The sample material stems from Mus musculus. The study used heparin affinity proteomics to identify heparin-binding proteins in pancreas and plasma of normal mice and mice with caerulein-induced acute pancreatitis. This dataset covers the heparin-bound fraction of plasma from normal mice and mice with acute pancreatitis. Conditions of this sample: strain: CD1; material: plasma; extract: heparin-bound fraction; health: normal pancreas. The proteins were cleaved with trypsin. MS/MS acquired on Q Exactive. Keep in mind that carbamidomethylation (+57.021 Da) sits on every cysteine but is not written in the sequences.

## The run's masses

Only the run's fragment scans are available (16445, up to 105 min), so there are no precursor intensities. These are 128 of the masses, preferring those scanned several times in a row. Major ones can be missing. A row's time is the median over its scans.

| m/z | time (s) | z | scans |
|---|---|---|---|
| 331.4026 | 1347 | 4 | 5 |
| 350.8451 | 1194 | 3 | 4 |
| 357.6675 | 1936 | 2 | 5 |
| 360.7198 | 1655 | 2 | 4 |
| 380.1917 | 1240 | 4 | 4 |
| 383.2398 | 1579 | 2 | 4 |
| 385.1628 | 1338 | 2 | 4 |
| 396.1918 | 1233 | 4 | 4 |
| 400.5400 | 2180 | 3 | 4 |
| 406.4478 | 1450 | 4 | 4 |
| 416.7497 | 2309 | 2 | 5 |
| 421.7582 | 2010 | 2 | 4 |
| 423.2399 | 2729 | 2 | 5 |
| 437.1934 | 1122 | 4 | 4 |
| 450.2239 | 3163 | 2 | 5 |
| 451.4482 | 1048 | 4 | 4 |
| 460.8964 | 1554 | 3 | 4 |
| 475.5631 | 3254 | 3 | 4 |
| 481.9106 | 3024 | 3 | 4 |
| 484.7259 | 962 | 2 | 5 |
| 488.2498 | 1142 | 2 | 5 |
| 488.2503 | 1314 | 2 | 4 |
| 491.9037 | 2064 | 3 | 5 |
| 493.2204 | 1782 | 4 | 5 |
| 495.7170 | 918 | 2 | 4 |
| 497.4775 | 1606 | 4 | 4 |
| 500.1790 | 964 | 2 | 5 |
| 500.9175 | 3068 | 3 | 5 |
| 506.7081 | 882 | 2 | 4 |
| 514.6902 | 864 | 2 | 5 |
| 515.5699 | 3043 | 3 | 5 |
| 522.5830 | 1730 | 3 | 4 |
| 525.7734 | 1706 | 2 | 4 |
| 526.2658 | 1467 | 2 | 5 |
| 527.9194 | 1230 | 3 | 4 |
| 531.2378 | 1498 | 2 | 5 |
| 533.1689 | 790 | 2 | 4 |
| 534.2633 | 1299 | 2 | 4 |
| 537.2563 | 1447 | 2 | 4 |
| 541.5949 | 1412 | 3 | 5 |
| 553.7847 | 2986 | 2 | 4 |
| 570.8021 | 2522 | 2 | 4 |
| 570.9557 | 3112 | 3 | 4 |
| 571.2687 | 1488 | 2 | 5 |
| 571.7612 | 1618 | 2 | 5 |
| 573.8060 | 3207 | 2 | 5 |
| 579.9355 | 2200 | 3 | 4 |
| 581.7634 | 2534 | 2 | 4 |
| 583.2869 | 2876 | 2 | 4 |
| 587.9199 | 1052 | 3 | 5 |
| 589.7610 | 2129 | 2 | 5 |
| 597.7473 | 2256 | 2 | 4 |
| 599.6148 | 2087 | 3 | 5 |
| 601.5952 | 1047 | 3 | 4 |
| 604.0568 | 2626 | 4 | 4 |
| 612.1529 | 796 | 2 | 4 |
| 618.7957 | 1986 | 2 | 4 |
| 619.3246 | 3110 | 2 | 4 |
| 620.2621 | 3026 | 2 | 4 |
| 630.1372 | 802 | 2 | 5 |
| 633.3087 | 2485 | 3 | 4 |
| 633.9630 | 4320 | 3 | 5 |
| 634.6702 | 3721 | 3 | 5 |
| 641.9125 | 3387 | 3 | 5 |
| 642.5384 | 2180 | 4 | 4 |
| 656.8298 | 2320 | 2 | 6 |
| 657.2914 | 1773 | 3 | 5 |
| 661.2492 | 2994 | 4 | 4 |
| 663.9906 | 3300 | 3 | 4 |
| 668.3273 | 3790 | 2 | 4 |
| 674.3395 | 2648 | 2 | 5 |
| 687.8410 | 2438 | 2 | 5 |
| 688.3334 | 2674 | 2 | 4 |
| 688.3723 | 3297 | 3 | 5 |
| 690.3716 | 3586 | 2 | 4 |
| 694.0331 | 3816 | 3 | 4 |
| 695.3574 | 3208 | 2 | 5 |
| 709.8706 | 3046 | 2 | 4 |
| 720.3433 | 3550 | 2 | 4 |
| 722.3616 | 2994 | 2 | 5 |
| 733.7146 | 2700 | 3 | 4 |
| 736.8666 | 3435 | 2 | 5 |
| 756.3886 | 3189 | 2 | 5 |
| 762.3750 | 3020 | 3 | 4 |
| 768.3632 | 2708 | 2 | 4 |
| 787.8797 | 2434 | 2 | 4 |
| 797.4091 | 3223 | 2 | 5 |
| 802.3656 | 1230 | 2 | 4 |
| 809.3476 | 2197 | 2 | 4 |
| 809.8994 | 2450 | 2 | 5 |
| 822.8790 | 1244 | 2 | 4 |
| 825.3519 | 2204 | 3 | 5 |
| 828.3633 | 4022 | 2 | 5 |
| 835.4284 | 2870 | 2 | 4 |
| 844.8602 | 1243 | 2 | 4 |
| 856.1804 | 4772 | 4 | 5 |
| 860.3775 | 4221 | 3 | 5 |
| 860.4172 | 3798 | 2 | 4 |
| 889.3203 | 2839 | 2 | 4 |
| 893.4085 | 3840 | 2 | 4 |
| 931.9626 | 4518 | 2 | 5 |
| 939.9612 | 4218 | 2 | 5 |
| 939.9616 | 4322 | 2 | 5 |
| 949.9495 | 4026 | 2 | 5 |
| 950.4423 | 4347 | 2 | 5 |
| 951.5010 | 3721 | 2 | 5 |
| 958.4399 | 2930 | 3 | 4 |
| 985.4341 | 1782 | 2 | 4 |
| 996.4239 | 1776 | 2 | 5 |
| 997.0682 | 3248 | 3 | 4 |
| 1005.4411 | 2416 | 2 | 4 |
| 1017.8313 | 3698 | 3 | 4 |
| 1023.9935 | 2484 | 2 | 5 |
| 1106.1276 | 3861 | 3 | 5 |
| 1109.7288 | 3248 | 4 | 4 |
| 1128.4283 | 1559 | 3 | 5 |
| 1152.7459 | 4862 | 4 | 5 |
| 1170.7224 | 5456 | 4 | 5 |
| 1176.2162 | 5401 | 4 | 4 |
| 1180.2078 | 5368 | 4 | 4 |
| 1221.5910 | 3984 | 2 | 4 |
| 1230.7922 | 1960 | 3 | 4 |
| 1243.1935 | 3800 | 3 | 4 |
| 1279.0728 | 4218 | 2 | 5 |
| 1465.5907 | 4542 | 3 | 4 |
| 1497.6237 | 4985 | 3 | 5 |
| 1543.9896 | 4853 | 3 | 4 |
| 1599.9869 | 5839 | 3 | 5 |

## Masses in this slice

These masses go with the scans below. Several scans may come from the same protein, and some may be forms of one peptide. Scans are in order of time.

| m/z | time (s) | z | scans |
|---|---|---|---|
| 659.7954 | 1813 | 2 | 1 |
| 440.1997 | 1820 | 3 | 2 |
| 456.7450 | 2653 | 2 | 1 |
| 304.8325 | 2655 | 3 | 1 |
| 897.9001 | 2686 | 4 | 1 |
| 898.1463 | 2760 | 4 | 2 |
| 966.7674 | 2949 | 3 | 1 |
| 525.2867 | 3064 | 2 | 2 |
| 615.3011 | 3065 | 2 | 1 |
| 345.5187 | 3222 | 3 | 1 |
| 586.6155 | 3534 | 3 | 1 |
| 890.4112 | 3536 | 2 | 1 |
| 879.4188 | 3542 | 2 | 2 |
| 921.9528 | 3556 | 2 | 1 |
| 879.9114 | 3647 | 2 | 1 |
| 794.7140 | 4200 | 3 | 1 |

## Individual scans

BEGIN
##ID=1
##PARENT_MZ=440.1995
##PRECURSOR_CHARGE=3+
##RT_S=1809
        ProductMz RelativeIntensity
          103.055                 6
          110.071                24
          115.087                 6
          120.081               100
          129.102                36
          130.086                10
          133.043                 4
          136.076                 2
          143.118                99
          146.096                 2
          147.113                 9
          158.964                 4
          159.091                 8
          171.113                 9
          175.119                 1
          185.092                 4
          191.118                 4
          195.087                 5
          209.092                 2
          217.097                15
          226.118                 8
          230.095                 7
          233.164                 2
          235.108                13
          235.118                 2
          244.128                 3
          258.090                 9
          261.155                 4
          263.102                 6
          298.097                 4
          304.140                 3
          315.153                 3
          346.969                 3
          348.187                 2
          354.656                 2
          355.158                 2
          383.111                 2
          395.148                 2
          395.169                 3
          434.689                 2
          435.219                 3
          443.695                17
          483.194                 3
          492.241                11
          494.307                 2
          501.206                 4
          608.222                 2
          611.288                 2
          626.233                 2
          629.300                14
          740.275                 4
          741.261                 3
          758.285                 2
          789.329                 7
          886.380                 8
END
Likeliest peptide: GLFDPCHGSSNK [99%]
From: Complement C2 (C2, P21180)
What each peak is: imm. H (110.071), imm. F (120.081), y1-H2O (129.102), y1-NH3 (130.086), imm. C(cam) (133.043), a2 (143.118), y1 (147.113), b2 (171.113), int HG (195.087), int PC-CO (230.095), int FD-CO (235.108), y2-NH3 (244.128), int PC (258.090), y2 (261.155), int FD (263.102), int CH (298.097), y6^2 (315.153), y3 (348.187), int PCH (395.148), y7^2 (395.169), y8-H2O^2 (434.689), y4 (435.219), y8^2 (443.695), y5 (492.241), y9^2 (501.206), y6-H2O (611.288), int PCHGSS (626.233), y6 (629.300), y7 (789.329), y8 (886.380)

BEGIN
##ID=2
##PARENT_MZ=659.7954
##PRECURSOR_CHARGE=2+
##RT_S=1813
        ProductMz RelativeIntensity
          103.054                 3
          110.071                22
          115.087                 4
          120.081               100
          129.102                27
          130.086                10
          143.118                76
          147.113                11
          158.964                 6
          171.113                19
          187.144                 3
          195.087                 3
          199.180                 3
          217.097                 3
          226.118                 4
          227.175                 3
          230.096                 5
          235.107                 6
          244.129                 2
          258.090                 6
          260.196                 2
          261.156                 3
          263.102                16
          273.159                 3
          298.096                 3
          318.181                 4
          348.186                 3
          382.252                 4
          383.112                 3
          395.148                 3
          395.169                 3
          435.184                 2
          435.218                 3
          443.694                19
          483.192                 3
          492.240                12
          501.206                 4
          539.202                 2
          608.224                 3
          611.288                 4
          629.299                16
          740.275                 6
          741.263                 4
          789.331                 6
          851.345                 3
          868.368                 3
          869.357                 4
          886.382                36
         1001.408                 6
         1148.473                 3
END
Same neutral mass as scan 1, in a different charge state and at about the same time. Recurring here: scan 1's y4, y5, y6, y7, y7^2, y8, y8^2 and y9^2.
Likeliest peptide: GLFDPCHGSSNK [99%]
From: Complement C2 (C2, P21180)
What each peak is: imm. H (110.071), imm. F (120.081), y1-H2O (129.102), y1-NH3 (130.086), a2 (143.118), y1 (147.113), b2 (171.113), int HG (195.087), int PC-CO (230.096), int FD-CO (235.107), y2-NH3 (244.129), int PC (258.090), y2 (261.156), int FD (263.102), int CH (298.096), b3 (318.181), y3 (348.186), int PCH (395.148), y7^2 (395.169), y8-NH3^2 (435.184), y4 (435.218), y8^2 (443.694), y5 (492.240), y9^2 (501.206), int PCHGS (539.202), y6-H2O (611.288), y6 (629.299), y7 (789.331), y8-H2O (868.368), y8-NH3 (869.357), y8 (886.382), y9 (1001.408), y10 (1148.473)

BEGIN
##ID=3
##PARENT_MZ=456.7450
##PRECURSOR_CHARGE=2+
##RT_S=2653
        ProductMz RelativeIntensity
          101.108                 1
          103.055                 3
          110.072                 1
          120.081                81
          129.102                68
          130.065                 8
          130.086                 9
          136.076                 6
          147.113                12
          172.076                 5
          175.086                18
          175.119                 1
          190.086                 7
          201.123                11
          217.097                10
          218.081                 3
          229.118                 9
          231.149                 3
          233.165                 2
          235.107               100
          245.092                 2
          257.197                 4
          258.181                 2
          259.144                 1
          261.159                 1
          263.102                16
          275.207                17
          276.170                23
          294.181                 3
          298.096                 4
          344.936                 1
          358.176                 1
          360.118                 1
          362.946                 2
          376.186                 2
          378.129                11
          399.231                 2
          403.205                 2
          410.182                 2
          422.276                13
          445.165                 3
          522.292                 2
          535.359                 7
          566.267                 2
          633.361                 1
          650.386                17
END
Likeliest peptide: DFDIFKK [99%]
From: Complement C2 (C2, P21180)
What each peak is: imm. K (101.108), imm. F (120.081), y1-H2O (129.102), y1-NH3 (130.086), y1 (147.113), int DI-CO (201.123), int DI (229.118), int IF-CO (233.165), a2 (235.107), b2-H2O (245.092), y2-H2O (257.197), y2-NH3 (258.181), int IF (261.159), b2 (263.102), y2 (275.207), int FK (276.170), b3-H2O (360.118), int FDI (376.186), b3 (378.129), y6^2 (399.231), y3 (422.276), y4 (535.359), y5-NH3 (633.361), y5 (650.386)

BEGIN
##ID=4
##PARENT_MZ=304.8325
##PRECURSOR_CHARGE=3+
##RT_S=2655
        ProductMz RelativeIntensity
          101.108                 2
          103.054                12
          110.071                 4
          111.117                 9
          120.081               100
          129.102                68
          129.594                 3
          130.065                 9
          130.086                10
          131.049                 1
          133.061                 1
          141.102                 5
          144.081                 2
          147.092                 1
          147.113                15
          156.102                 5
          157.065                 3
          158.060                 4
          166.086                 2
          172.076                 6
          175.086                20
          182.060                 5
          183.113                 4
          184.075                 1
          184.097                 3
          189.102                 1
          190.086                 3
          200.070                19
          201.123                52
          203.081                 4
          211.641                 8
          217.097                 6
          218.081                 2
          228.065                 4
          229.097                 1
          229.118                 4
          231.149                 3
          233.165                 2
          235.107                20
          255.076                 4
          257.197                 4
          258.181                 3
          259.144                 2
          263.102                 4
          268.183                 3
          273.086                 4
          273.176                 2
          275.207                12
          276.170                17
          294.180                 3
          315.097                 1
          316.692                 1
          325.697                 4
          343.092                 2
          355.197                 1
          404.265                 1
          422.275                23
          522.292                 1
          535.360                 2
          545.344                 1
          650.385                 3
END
The same neutral mass as scan 3, in a different charge state and at about the same time. The peaks in common include scan 3's b2, y1, y2, y3, y4 and y5.
Likeliest peptide: DFDIFKK [99%]
From: Complement C2 (C2, P21180)
What each peak is: imm. K (101.108), imm. F (120.081), y1-H2O (129.102), y2-NH3^2 (129.594), y1-NH3 (130.086), y1 (147.113), int DI-CO (201.123), y3^2 (211.641), int DI (229.118), a2 (235.107), y2-H2O (257.197), y2-NH3 (258.181), b2 (263.102), y4^2 (268.183), y2 (275.207), int FK (276.170), y5-H2O^2 (316.692), y5^2 (325.697), y3-H2O (404.265), y3 (422.275), y4 (535.360), y5 (650.385)

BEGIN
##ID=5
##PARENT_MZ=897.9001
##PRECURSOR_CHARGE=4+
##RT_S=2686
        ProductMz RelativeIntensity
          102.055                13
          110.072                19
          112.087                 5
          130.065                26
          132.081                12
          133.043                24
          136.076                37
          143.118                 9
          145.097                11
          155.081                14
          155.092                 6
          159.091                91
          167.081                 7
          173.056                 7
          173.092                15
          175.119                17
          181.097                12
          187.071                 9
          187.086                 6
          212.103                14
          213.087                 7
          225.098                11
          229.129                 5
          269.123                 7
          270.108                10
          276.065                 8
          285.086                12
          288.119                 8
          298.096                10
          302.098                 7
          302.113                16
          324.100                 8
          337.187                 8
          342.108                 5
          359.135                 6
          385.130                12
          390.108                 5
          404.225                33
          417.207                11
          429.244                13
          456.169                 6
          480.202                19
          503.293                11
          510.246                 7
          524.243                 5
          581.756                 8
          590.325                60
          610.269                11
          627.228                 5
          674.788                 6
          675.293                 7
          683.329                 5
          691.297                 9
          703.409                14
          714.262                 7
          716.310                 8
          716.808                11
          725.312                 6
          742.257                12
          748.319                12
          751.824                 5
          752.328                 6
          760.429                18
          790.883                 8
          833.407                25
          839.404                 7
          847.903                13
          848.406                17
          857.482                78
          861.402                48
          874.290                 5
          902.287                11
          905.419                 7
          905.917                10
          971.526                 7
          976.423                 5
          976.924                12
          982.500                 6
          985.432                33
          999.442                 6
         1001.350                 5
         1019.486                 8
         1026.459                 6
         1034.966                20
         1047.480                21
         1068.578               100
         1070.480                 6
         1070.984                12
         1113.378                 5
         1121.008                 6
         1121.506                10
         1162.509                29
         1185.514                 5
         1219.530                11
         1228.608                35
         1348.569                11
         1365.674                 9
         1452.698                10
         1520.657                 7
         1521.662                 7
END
Likeliest peptide: YCRPNGLWDGETAVCDNGASHCPNPGISVGTAR [99%]
From: Complement C2 (C2, P21180)
What each peak is: imm. E (102.055), imm. H (110.072), imm. R-NH3 (112.087), imm. C(cam) (133.043), imm. Y (136.076), int TA-CO (145.097), int PG (155.081), imm. W (159.091), int DG (173.056), int TA (173.092), y1 (175.119), int GE (187.071), int PN (212.103), int SH (225.098), y2-NH3 (229.129), int PNG (269.123), int GET-H2O (270.108), int CD (276.065), int GET (288.119), int HC (298.096), int DGE (302.098), int WD (302.113), b2 (324.100), int WDG (359.135), int SHC (385.130), int CDN (390.108), y4 (404.225), y9^2 (429.244), b3 (480.202), y5 (503.293), b8^2 (524.243), b9^2 (581.756), y6 (590.325), b10^2 (610.269), b11^2 (674.788), b11^2 isotope (675.293), b5 (691.297), y7 (703.409), b12-H2O^2 (716.310), b12-H2O^2 isotope (716.808), b12^2 (725.312), b6 (748.319), b13-H2O^2 (751.824), b13-H2O^2 isotope (752.328), y8 (760.429), y16^2 (790.883), a7 (833.407), y17^2 (847.903), y17^2 isotope (848.406), y9 (857.482), b7 (861.402), y18^2 (905.419), y18^2 isotope (905.917), y10 (971.526), y19-H2O^2 (976.423), y19-NH3^2 (976.924), y19^2 (985.432), a8 (1019.486), y20-NH3^2 (1026.459), y20^2 (1034.966), b8 (1047.480), y11 (1068.578), y21^2 (1070.480), y21^2 isotope (1070.984), y22^2 (1121.008), y22^2 isotope (1121.506), b9 (1162.509), b10 (1219.530), y12 (1228.608), b11 (1348.569), y13 (1365.674), y14 (1452.698), b13 (1520.657), b13 isotope (1521.662)

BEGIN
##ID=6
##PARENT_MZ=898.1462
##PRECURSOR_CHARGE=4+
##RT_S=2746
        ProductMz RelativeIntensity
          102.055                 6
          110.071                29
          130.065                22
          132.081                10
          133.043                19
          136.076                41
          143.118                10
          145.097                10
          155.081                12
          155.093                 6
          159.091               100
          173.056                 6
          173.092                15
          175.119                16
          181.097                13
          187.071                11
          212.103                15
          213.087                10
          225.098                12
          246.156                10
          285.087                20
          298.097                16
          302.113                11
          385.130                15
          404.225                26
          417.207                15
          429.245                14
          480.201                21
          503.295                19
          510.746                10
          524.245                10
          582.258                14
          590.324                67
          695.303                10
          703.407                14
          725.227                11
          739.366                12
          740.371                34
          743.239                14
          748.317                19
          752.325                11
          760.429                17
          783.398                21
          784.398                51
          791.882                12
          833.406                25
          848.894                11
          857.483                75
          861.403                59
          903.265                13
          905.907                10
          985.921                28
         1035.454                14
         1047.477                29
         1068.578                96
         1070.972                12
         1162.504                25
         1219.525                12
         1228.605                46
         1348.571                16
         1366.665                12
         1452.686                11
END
Compared with scan 5, the neutral mass is about 0.98 Da heavier. Shared peaks include that scan's y6, y7, y8, y9, y9^2, y11, y12 and y14. Shifted by that mass, divided by the ion's charge: scan 5's y18^2 to 905.907, y19^2 to 985.921, y20^2 to 1035.454, y21^2 to 1070.972.
Likeliest peptide: YCRPNGLWDGETAVCDN[Deamidated]GASHCPNPGISVGTAR [90%]
From: Complement C2 (C2, P21180)
What each peak is: imm. E (102.055), imm. H (110.071), imm. C(cam) (133.043), imm. Y (136.076), int TA-CO (145.097), int PG (155.081), imm. W (159.091), int DG (173.056), int TA (173.092), y1 (175.119), int GE (187.071), int PN (212.103), int SH (225.098), y2 (246.156), int HC (298.097), int WD (302.113), int SHC (385.130), y4 (404.225), y9^2 (429.245), b3 (480.201), y5 (503.295), b8^2 (524.245), y6 (590.324), y7 (703.407), b6 (748.317), b13-NH3^2 (752.325), y8 (760.429), a7 (833.406), y9 (857.483), b7 (861.403), y18^2 (905.907), y19^2 (985.921), y20^2 (1035.454), b8 (1047.477), y11 (1068.578), y21^2 (1070.972), b9 (1162.504), b10 (1219.525), y12 (1228.605), b11 (1348.571), y14 (1452.686)

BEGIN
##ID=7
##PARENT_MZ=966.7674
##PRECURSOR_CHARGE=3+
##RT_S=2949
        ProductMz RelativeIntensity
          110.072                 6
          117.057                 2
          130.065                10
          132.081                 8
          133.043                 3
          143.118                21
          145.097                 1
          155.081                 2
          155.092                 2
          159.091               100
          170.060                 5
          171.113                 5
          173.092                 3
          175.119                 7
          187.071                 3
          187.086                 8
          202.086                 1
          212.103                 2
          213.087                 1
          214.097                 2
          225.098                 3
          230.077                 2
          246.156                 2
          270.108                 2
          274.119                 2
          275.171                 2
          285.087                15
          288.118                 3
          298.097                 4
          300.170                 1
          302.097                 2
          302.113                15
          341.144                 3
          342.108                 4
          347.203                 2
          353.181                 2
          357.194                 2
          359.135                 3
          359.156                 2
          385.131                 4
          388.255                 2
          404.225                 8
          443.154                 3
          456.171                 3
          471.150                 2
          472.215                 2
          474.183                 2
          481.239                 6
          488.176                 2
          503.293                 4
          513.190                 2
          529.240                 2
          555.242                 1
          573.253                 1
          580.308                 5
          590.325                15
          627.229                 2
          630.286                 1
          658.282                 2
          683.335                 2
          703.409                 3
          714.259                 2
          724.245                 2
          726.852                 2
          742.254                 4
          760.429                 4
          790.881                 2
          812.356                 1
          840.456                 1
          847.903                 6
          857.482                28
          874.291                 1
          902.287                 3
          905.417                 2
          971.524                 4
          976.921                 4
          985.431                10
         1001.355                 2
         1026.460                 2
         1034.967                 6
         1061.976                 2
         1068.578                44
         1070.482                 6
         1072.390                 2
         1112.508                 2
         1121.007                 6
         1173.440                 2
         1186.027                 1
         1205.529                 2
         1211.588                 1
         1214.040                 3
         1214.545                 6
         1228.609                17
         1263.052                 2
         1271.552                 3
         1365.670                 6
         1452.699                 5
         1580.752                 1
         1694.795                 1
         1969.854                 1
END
Compared with scan 5, this peptide measures about 690.29 Da lighter. The peaks in common include scan 5's y14, y16^2, y17^2, y18^2, y19^2, y20^2, y21^2 and y22^2. Shifted by that mass: scan 5's b7 to 171.113 (b2 here), b8 to 357.194 (b3 here), b9 to 472.215 (b4 here), b10 to 529.240 (b5 here), b11 to 658.282 (b6 here).
Likeliest peptide: GLWDGETAVCDNGASHCPNPGISVGTAR [99%]
From: Complement C2 (C2, P21180)
What each peak is: imm. H (110.072), imm. C(cam) (133.043), a2 (143.118), int TA-CO (145.097), int PG (155.081), imm. W (159.091), b2 (171.113), int TA (173.092), y1 (175.119), int GE (187.071), int PN (212.103), int SH (225.098), int DN (230.077), y2 (246.156), int GET-H2O (270.108), int WD-CO (274.119), int GET (288.118), int HC (298.097), int LW (300.170), int DGE (302.097), int WD (302.113), y3 (347.203), b3 (357.194), int WDG (359.135), int GETA (359.156), int SHC (385.131), y4 (404.225), b4 (472.215), int WDGE (488.176), y5 (503.293), b5 (529.240), y6 (590.325), a6 (630.286), b6 (658.282), y13^2 (683.335), y7 (703.409), y14^2 (726.852), y8 (760.429), y16^2 (790.881), b8-H2O (812.356), y9-NH3 (840.456), y17^2 (847.903), y9 (857.482), y18^2 (905.417), y10 (971.524), y19-NH3^2 (976.921), y19^2 (985.431), y20-NH3^2 (1026.460), y20^2 (1034.967), y21-NH3^2 (1061.976), y11 (1068.578), y21^2 (1070.482), y22^2 (1121.007), y24-NH3^2 (1205.529), y12-NH3 (1211.588), y24^2 (1214.040), y24^2 isotope (1214.545), y12 (1228.609), y25-NH3^2 (1263.052), y25^2 (1271.552), y13 (1365.670), y14 (1452.699), y16 (1580.752), y17 (1694.795), y19 (1969.854)

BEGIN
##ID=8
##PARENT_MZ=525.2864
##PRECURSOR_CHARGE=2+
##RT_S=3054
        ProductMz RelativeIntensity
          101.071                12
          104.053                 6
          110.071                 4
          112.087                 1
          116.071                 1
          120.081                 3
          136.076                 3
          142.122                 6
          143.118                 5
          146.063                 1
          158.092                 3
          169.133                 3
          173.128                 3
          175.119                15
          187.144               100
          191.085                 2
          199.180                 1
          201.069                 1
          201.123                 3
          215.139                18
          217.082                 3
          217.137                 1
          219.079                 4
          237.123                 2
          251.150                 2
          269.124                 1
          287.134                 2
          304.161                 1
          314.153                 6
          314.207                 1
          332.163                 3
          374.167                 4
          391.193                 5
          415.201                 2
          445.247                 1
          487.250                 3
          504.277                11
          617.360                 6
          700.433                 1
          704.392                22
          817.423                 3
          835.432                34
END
Likeliest peptide: TIMSILSER [99%]
From: Complement C2 (C2, P21180)
What each peak is: imm. M (104.053), imm. R-NH3 (112.087), y1-NH3 (158.092), int SI-CO (173.128), y1 (175.119), a2 (187.144), int MS-CO (191.085), int MS-H2O (201.069), int SI (201.123), b2 (215.139), int SE (217.082), int MS (219.079), y2-NH3 (287.134), y2 (304.161), int IMS-H2O (314.153), int SIL (314.207), int IMS (332.163), y3-NH3 (374.167), y3 (391.193), b4-H2O (415.201), int IMSI (445.247), y4-NH3 (487.250), y4 (504.277), y5 (617.360), y6 (704.392), y7-H2O (817.423), y7 (835.432)

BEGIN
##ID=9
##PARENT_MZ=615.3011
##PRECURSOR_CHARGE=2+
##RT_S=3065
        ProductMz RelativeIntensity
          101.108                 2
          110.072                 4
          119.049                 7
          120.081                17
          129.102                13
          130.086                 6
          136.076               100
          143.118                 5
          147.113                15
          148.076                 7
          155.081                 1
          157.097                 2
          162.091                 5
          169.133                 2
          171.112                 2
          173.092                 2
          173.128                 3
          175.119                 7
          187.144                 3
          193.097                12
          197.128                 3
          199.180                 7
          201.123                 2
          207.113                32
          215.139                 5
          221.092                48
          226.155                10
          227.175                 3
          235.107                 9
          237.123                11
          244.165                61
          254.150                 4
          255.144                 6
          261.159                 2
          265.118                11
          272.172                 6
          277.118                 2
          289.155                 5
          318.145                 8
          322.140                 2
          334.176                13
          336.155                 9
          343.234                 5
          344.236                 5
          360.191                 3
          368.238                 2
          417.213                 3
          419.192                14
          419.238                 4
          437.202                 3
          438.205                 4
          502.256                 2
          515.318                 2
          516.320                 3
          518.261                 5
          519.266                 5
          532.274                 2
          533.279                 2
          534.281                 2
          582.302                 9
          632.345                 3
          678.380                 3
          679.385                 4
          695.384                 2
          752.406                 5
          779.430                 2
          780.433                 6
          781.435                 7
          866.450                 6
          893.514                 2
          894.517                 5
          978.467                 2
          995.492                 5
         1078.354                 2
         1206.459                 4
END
Likeliest peptide: SFENGIYFPR [99%]
From: Complement C2 (C2, P21180)
What each peak is: imm. F (120.081), imm. Y (136.076), y1 (175.119), a2 (207.113), b2 (235.107), y2-NH3 (255.144), y2 (272.172), int GIY (334.176), a3 (336.155), y3 (419.238), y4 (582.302), y5 (695.384), y6 (752.406), y7 (866.450), y8-NH3 (978.467), y8 (995.492)

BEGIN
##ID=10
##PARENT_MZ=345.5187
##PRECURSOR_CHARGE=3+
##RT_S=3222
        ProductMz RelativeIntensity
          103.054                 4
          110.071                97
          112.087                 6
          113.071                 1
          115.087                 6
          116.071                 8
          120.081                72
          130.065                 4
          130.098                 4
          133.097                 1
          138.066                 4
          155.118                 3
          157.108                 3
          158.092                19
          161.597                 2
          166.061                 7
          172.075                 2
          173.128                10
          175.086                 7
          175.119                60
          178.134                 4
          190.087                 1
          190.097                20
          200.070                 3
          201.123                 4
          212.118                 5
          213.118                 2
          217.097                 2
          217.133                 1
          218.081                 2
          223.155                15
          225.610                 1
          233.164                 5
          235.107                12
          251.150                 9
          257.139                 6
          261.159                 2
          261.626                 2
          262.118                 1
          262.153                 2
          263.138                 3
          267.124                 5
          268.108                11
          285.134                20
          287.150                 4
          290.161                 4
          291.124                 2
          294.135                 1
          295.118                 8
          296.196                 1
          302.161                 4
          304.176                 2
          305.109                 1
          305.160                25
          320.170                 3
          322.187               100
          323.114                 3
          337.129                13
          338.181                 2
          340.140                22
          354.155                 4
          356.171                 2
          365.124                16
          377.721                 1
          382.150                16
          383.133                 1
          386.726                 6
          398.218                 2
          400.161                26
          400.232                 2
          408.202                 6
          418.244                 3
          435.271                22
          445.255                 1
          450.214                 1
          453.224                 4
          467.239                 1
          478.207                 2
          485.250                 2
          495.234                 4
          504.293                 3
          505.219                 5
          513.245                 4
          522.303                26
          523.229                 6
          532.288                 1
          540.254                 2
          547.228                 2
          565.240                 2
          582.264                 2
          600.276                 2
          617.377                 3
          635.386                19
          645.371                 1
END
Likeliest peptide: DFHISLFR [99%]
From: Complement C2 (C2, P21180)
What each peak is: imm. H (110.071), imm. R-NH3 (112.087), imm. F (120.081), y1-H2O (157.108), y1-NH3 (158.092), y2^2 (161.597), int IS-CO (173.128), y1 (175.119), int IS (201.123), int HI-CO (223.155), int LF-CO (233.164), a2 (235.107), int HI (251.150), int FH-CO (257.139), int LF (261.159), int FH (285.134), y2-H2O (304.176), y2-NH3 (305.160), int HIS-H2O (320.170), y2 (322.187), int HIS (338.181), y6-H2O^2 (377.721), b3-H2O (382.150), y6^2 (386.726), int FHI (398.218), b3 (400.161), y3-NH3 (418.244), y3 (435.271), a4 (485.250), b4-H2O (495.234), y4-H2O (504.293), b4 (513.245), y4 (522.303), b5-H2O (582.264), b5 (600.276), y5-H2O (617.377), y5 (635.386)

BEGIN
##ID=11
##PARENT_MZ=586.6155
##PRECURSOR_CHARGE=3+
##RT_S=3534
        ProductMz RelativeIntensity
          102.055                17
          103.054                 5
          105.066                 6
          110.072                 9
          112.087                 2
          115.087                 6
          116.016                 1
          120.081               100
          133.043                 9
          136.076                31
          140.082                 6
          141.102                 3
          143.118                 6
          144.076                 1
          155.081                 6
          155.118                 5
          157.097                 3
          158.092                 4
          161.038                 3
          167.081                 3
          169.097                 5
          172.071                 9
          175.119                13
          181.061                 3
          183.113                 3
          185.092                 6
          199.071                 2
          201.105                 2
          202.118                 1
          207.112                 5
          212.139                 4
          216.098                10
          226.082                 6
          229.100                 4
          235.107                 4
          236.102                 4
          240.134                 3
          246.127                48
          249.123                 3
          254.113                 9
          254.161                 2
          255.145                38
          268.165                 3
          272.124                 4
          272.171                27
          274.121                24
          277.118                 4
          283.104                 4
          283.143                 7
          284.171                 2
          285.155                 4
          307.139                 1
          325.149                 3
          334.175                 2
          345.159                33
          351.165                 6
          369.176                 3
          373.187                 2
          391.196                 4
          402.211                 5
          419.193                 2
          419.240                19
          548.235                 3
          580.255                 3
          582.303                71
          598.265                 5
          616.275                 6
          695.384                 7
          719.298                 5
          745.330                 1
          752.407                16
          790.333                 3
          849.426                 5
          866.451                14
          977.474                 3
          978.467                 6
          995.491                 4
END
Against scan 9, this peptide measures about 528.24 Da heavier. The peaks in common include that scan's y1, y2, y3, y4, y5, y6, y7 and y8.
Likeliest peptide: CLAPSSFENGIYFPR [99%]
From: Complement C2 (C2, P21180)
What each peak is: imm. E (102.055), imm. R-NH3 (112.087), imm. F (120.081), a1 (133.043), imm. Y (136.076), int AP-CO (141.102), int NG-CO (144.076), int PS-CO (157.097), y1-NH3 (158.092), int PS-H2O (167.081), int AP (169.097), int NG (172.071), y1 (175.119), int PS (185.092), int SF-CO (207.112), int SF (235.107), a2 (246.127), int FE-CO (249.123), int PSS-H2O (254.113), y2-H2O (254.161), y2-NH3 (255.145), int PSS (272.124), y2 (272.171), b2 (274.121), int FE (277.118), y4-NH3^2 (283.143), int NGI (285.155), int GIY (334.175), b3 (345.159), y3-NH3 (402.211), int PSSF (419.193), y3 (419.240), int PSSFE (548.235), y4 (582.303), b6-H2O (598.265), b6 (616.275), y5 (695.384), b7-H2O (745.330), y6 (752.407), y7-NH3 (849.426), y7 (866.451), y8-H2O (977.474), y8-NH3 (978.467), y8 (995.491)

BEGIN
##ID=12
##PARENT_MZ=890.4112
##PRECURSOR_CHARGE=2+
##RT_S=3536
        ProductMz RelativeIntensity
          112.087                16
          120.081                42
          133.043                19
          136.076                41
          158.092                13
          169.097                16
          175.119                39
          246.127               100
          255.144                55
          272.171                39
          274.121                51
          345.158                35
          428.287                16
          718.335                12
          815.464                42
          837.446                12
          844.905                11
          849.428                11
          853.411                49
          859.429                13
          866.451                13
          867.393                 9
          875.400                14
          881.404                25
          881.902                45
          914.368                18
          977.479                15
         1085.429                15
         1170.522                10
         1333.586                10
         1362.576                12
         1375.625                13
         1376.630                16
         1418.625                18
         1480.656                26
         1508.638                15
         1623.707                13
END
Likeliest peptide: CLAPSSFENGIYFPR + a sodium ion in place of a proton (+21.982 Da) (site open) [40%]
From: Complement C2 (C2, P21180), if the peptide is right
What each peak is: imm. R-NH3 (112.087), imm. F (120.081), a1 (133.043), imm. Y (136.076), y1-NH3 (158.092), int AP (169.097), y1 (175.119), a2 (246.127), y2-NH3 (255.144), y2 (272.171), b2 (274.121), b3 (345.158), y12^2 (718.335), y7-NH3 (849.428), y7 (866.451), prec-H2O^2 (881.404), prec-NH3^2 (881.902), b8 (914.368), b10 (1085.429), y12-NH3 (1418.625), a13 (1480.656), b13 (1508.638)

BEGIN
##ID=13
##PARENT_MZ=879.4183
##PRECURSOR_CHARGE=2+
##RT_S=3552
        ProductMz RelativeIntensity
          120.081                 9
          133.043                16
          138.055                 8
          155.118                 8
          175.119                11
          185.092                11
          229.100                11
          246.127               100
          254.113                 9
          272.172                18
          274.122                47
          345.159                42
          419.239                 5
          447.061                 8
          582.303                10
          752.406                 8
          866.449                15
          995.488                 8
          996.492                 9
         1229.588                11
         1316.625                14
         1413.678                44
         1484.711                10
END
The same neutral mass as scan 11, at another charge and at about the same time. The peaks in common include that scan's b3, y1, y2, y3, y4, y6, y7 and y8.
Likeliest peptide: CLAPSSFENGIYFPR [99%]
From: Complement C2 (C2, P21180)
What each peak is: imm. F (120.081), a1 (133.043), y1 (175.119), int PS (185.092), a2 (246.127), y2 (272.172), b2 (274.122), b3 (345.159), y3 (419.239), y4 (582.303), y6 (752.406), y7 (866.449), y8 (995.488), y8 isotope (996.492), y10 (1229.588), y11 (1316.625), y12 (1413.678), y13 (1484.711)

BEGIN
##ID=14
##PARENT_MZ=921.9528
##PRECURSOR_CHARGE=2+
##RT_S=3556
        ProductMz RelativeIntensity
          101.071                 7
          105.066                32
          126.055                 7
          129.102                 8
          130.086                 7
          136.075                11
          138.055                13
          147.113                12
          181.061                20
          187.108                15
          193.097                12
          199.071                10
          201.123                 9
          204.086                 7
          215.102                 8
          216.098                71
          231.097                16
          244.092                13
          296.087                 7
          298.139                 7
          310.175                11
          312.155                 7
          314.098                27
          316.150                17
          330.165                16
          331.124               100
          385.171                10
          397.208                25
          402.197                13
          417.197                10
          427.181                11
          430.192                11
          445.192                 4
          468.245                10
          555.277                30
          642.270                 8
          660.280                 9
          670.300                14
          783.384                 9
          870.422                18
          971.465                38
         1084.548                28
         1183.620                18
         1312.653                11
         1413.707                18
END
Likeliest peptide: SQDVTEVITSLDSASYK [99%]
From: Complement C2 (C2, P21180)
What each peak is: imm. Q (101.071), y1-H2O (129.102), y1-NH3 (130.086), imm. Y (136.075), y1 (147.113), int DV-CO (187.108), b2-NH3 (199.071), int VT (201.123), int DV (215.102), b2 (216.098), int TE (231.097), int QD (244.092), int DVT-H2O (298.139), y2 (310.175), int VTE-H2O (312.155), b3-NH3 (314.098), int DVT (316.150), int VTE (330.165), b3 (331.124), y3 (397.208), a4 (402.197), int TSLD (417.197), b4 (430.192), int DVTE (445.192), y4 (468.245), y5 (555.277), b6-H2O (642.270), b6 (660.280), y6 (670.300), y7 (783.384), y8 (870.422), y9 (971.465), y10 (1084.548), y11 (1183.620), y12 (1312.653), y13 (1413.707)

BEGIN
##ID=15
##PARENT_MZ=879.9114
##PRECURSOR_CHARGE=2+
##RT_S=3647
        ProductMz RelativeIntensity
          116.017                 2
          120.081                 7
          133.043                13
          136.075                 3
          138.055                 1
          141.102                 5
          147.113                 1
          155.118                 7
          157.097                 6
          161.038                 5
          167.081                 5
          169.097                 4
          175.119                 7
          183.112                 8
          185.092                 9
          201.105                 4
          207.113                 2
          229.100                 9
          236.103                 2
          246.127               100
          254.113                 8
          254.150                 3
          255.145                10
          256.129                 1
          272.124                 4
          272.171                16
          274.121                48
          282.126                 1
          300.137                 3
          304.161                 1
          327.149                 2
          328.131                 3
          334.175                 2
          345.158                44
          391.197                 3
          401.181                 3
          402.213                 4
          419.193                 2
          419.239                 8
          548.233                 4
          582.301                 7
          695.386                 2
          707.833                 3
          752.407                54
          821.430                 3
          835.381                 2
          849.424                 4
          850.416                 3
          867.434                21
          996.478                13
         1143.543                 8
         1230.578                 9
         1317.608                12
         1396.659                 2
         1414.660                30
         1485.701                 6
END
Relative to scan 11, the neutral mass is about 0.98 Da heavier. Recurring here: scan 11's b2, b3, y1, y2, y3, y4, y5 and y6. Moved by the same mass: scan 11's y7 to 867.434, y8 to 996.478.
Likeliest peptide: CLAPSSFEN[Deamidated]GIYFPR [99%]
From: Complement C2 (C2, P21180)
What each peak is: imm. F (120.081), a1 (133.043), imm. Y (136.075), int AP-CO (141.102), int PS-CO (157.097), int PS-H2O (167.081), int AP (169.097), y1 (175.119), int PS (185.092), a2 (246.127), int PSS-H2O (254.113), y2-NH3 (255.145), int APS (256.129), int PSS (272.124), y2 (272.171), b2 (274.121), b3-H2O (327.149), int GIY (334.175), b3 (345.158), y3-NH3 (402.213), int PSSF (419.193), y3 (419.239), int PSSFE (548.233), y4 (582.301), y5 (695.386), y12^2 (707.833), y6 (752.407), y7-NH3 (850.416), y7 (867.434), y8 (996.478), y9 (1143.543), y10 (1230.578), y11 (1317.608), y12-H2O (1396.659), y12 (1414.660), y13 (1485.701)

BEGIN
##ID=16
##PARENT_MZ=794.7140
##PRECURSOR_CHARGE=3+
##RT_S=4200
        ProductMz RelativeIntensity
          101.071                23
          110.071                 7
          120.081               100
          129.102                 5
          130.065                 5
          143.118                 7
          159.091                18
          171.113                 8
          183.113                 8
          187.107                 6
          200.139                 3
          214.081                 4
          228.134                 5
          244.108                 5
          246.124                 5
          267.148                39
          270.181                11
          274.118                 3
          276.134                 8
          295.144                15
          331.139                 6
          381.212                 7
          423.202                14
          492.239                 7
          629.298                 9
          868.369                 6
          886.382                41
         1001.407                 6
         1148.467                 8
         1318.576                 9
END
Compared with scan 1, this peptide measures about 1063.54 Da heavier. Recurring here: that scan's y5, y6 and y8.
Likeliest peptide: FFQVGLVSWGLFDPCHGSSNK [90%]
From: Complement C2 (C2, P21180)
What each peak is: imm. Q (101.071), imm. H (110.071), imm. F (120.081), y1-H2O (129.102), int GL-CO (143.118), imm. W (159.091), int GL (171.113), int VS (187.107), int QV-CO (200.139), int QV (228.134), int WG (244.108), int SW-CO (246.124), a2 (267.148), int VGL (270.181), int SW (274.118), int FQ (276.134), b2 (295.144), int SWG (331.139), b3 (423.202), y5 (492.239), y6 (629.298), y8-H2O (868.369), y8 (886.382), y9 (1001.407), y10 (1148.467), y12 (1318.576)

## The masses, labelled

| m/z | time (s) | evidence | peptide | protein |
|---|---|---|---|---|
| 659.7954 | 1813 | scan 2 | GLFDPCHGSSNK | C2 |
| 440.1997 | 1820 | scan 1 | GLFDPCHGSSNK | C2 |
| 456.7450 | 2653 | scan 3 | DFDIFKK | C2 |
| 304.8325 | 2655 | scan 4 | DFDIFKK | C2 |
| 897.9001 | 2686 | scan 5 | YCRPNGLWDGETAVCDNGASHCPNPGISVGTAR | C2 |
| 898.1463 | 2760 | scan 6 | YCRPNGLWDGETAVCDN[Deamidated]GASHCPNPGISVGTAR | C2 |
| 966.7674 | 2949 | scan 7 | GLWDGETAVCDNGASHCPNPGISVGTAR | C2 |
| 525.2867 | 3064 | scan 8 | TIMSILSER | C2 |
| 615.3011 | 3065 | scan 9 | SFENGIYFPR | C2 |
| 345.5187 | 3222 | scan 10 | DFHISLFR | C2 |
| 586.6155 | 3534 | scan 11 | CLAPSSFENGIYFPR | C2 |
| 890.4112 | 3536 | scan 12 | CLAPSSFENGIYFPR plus a sodium ion in place of a proton (+21.982 Da), site not determined (only a guess) | C2, if the peptide is right |
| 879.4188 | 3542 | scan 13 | CLAPSSFENGIYFPR | C2 |
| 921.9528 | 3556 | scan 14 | SQDVTEVITSLDSASYK | C2 |
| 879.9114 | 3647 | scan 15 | CLAPSSFEN[Deamidated]GIYFPR | C2 |
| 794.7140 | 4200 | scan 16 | FFQVGLVSWGLFDPCHGSSNK | C2 |

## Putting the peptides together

- Scans 1, 2, 3, 4, 5, 6, 7, 8, 9, 10, 11, 13, 14, 15 and 16: 10 peptides of Complement C2 (C2, P21180). These scans cover residues 94-108, 135-167, 276-282, 311-336, 701-721 and 735-742 of its 760 residues. Scan 12 may belong here too.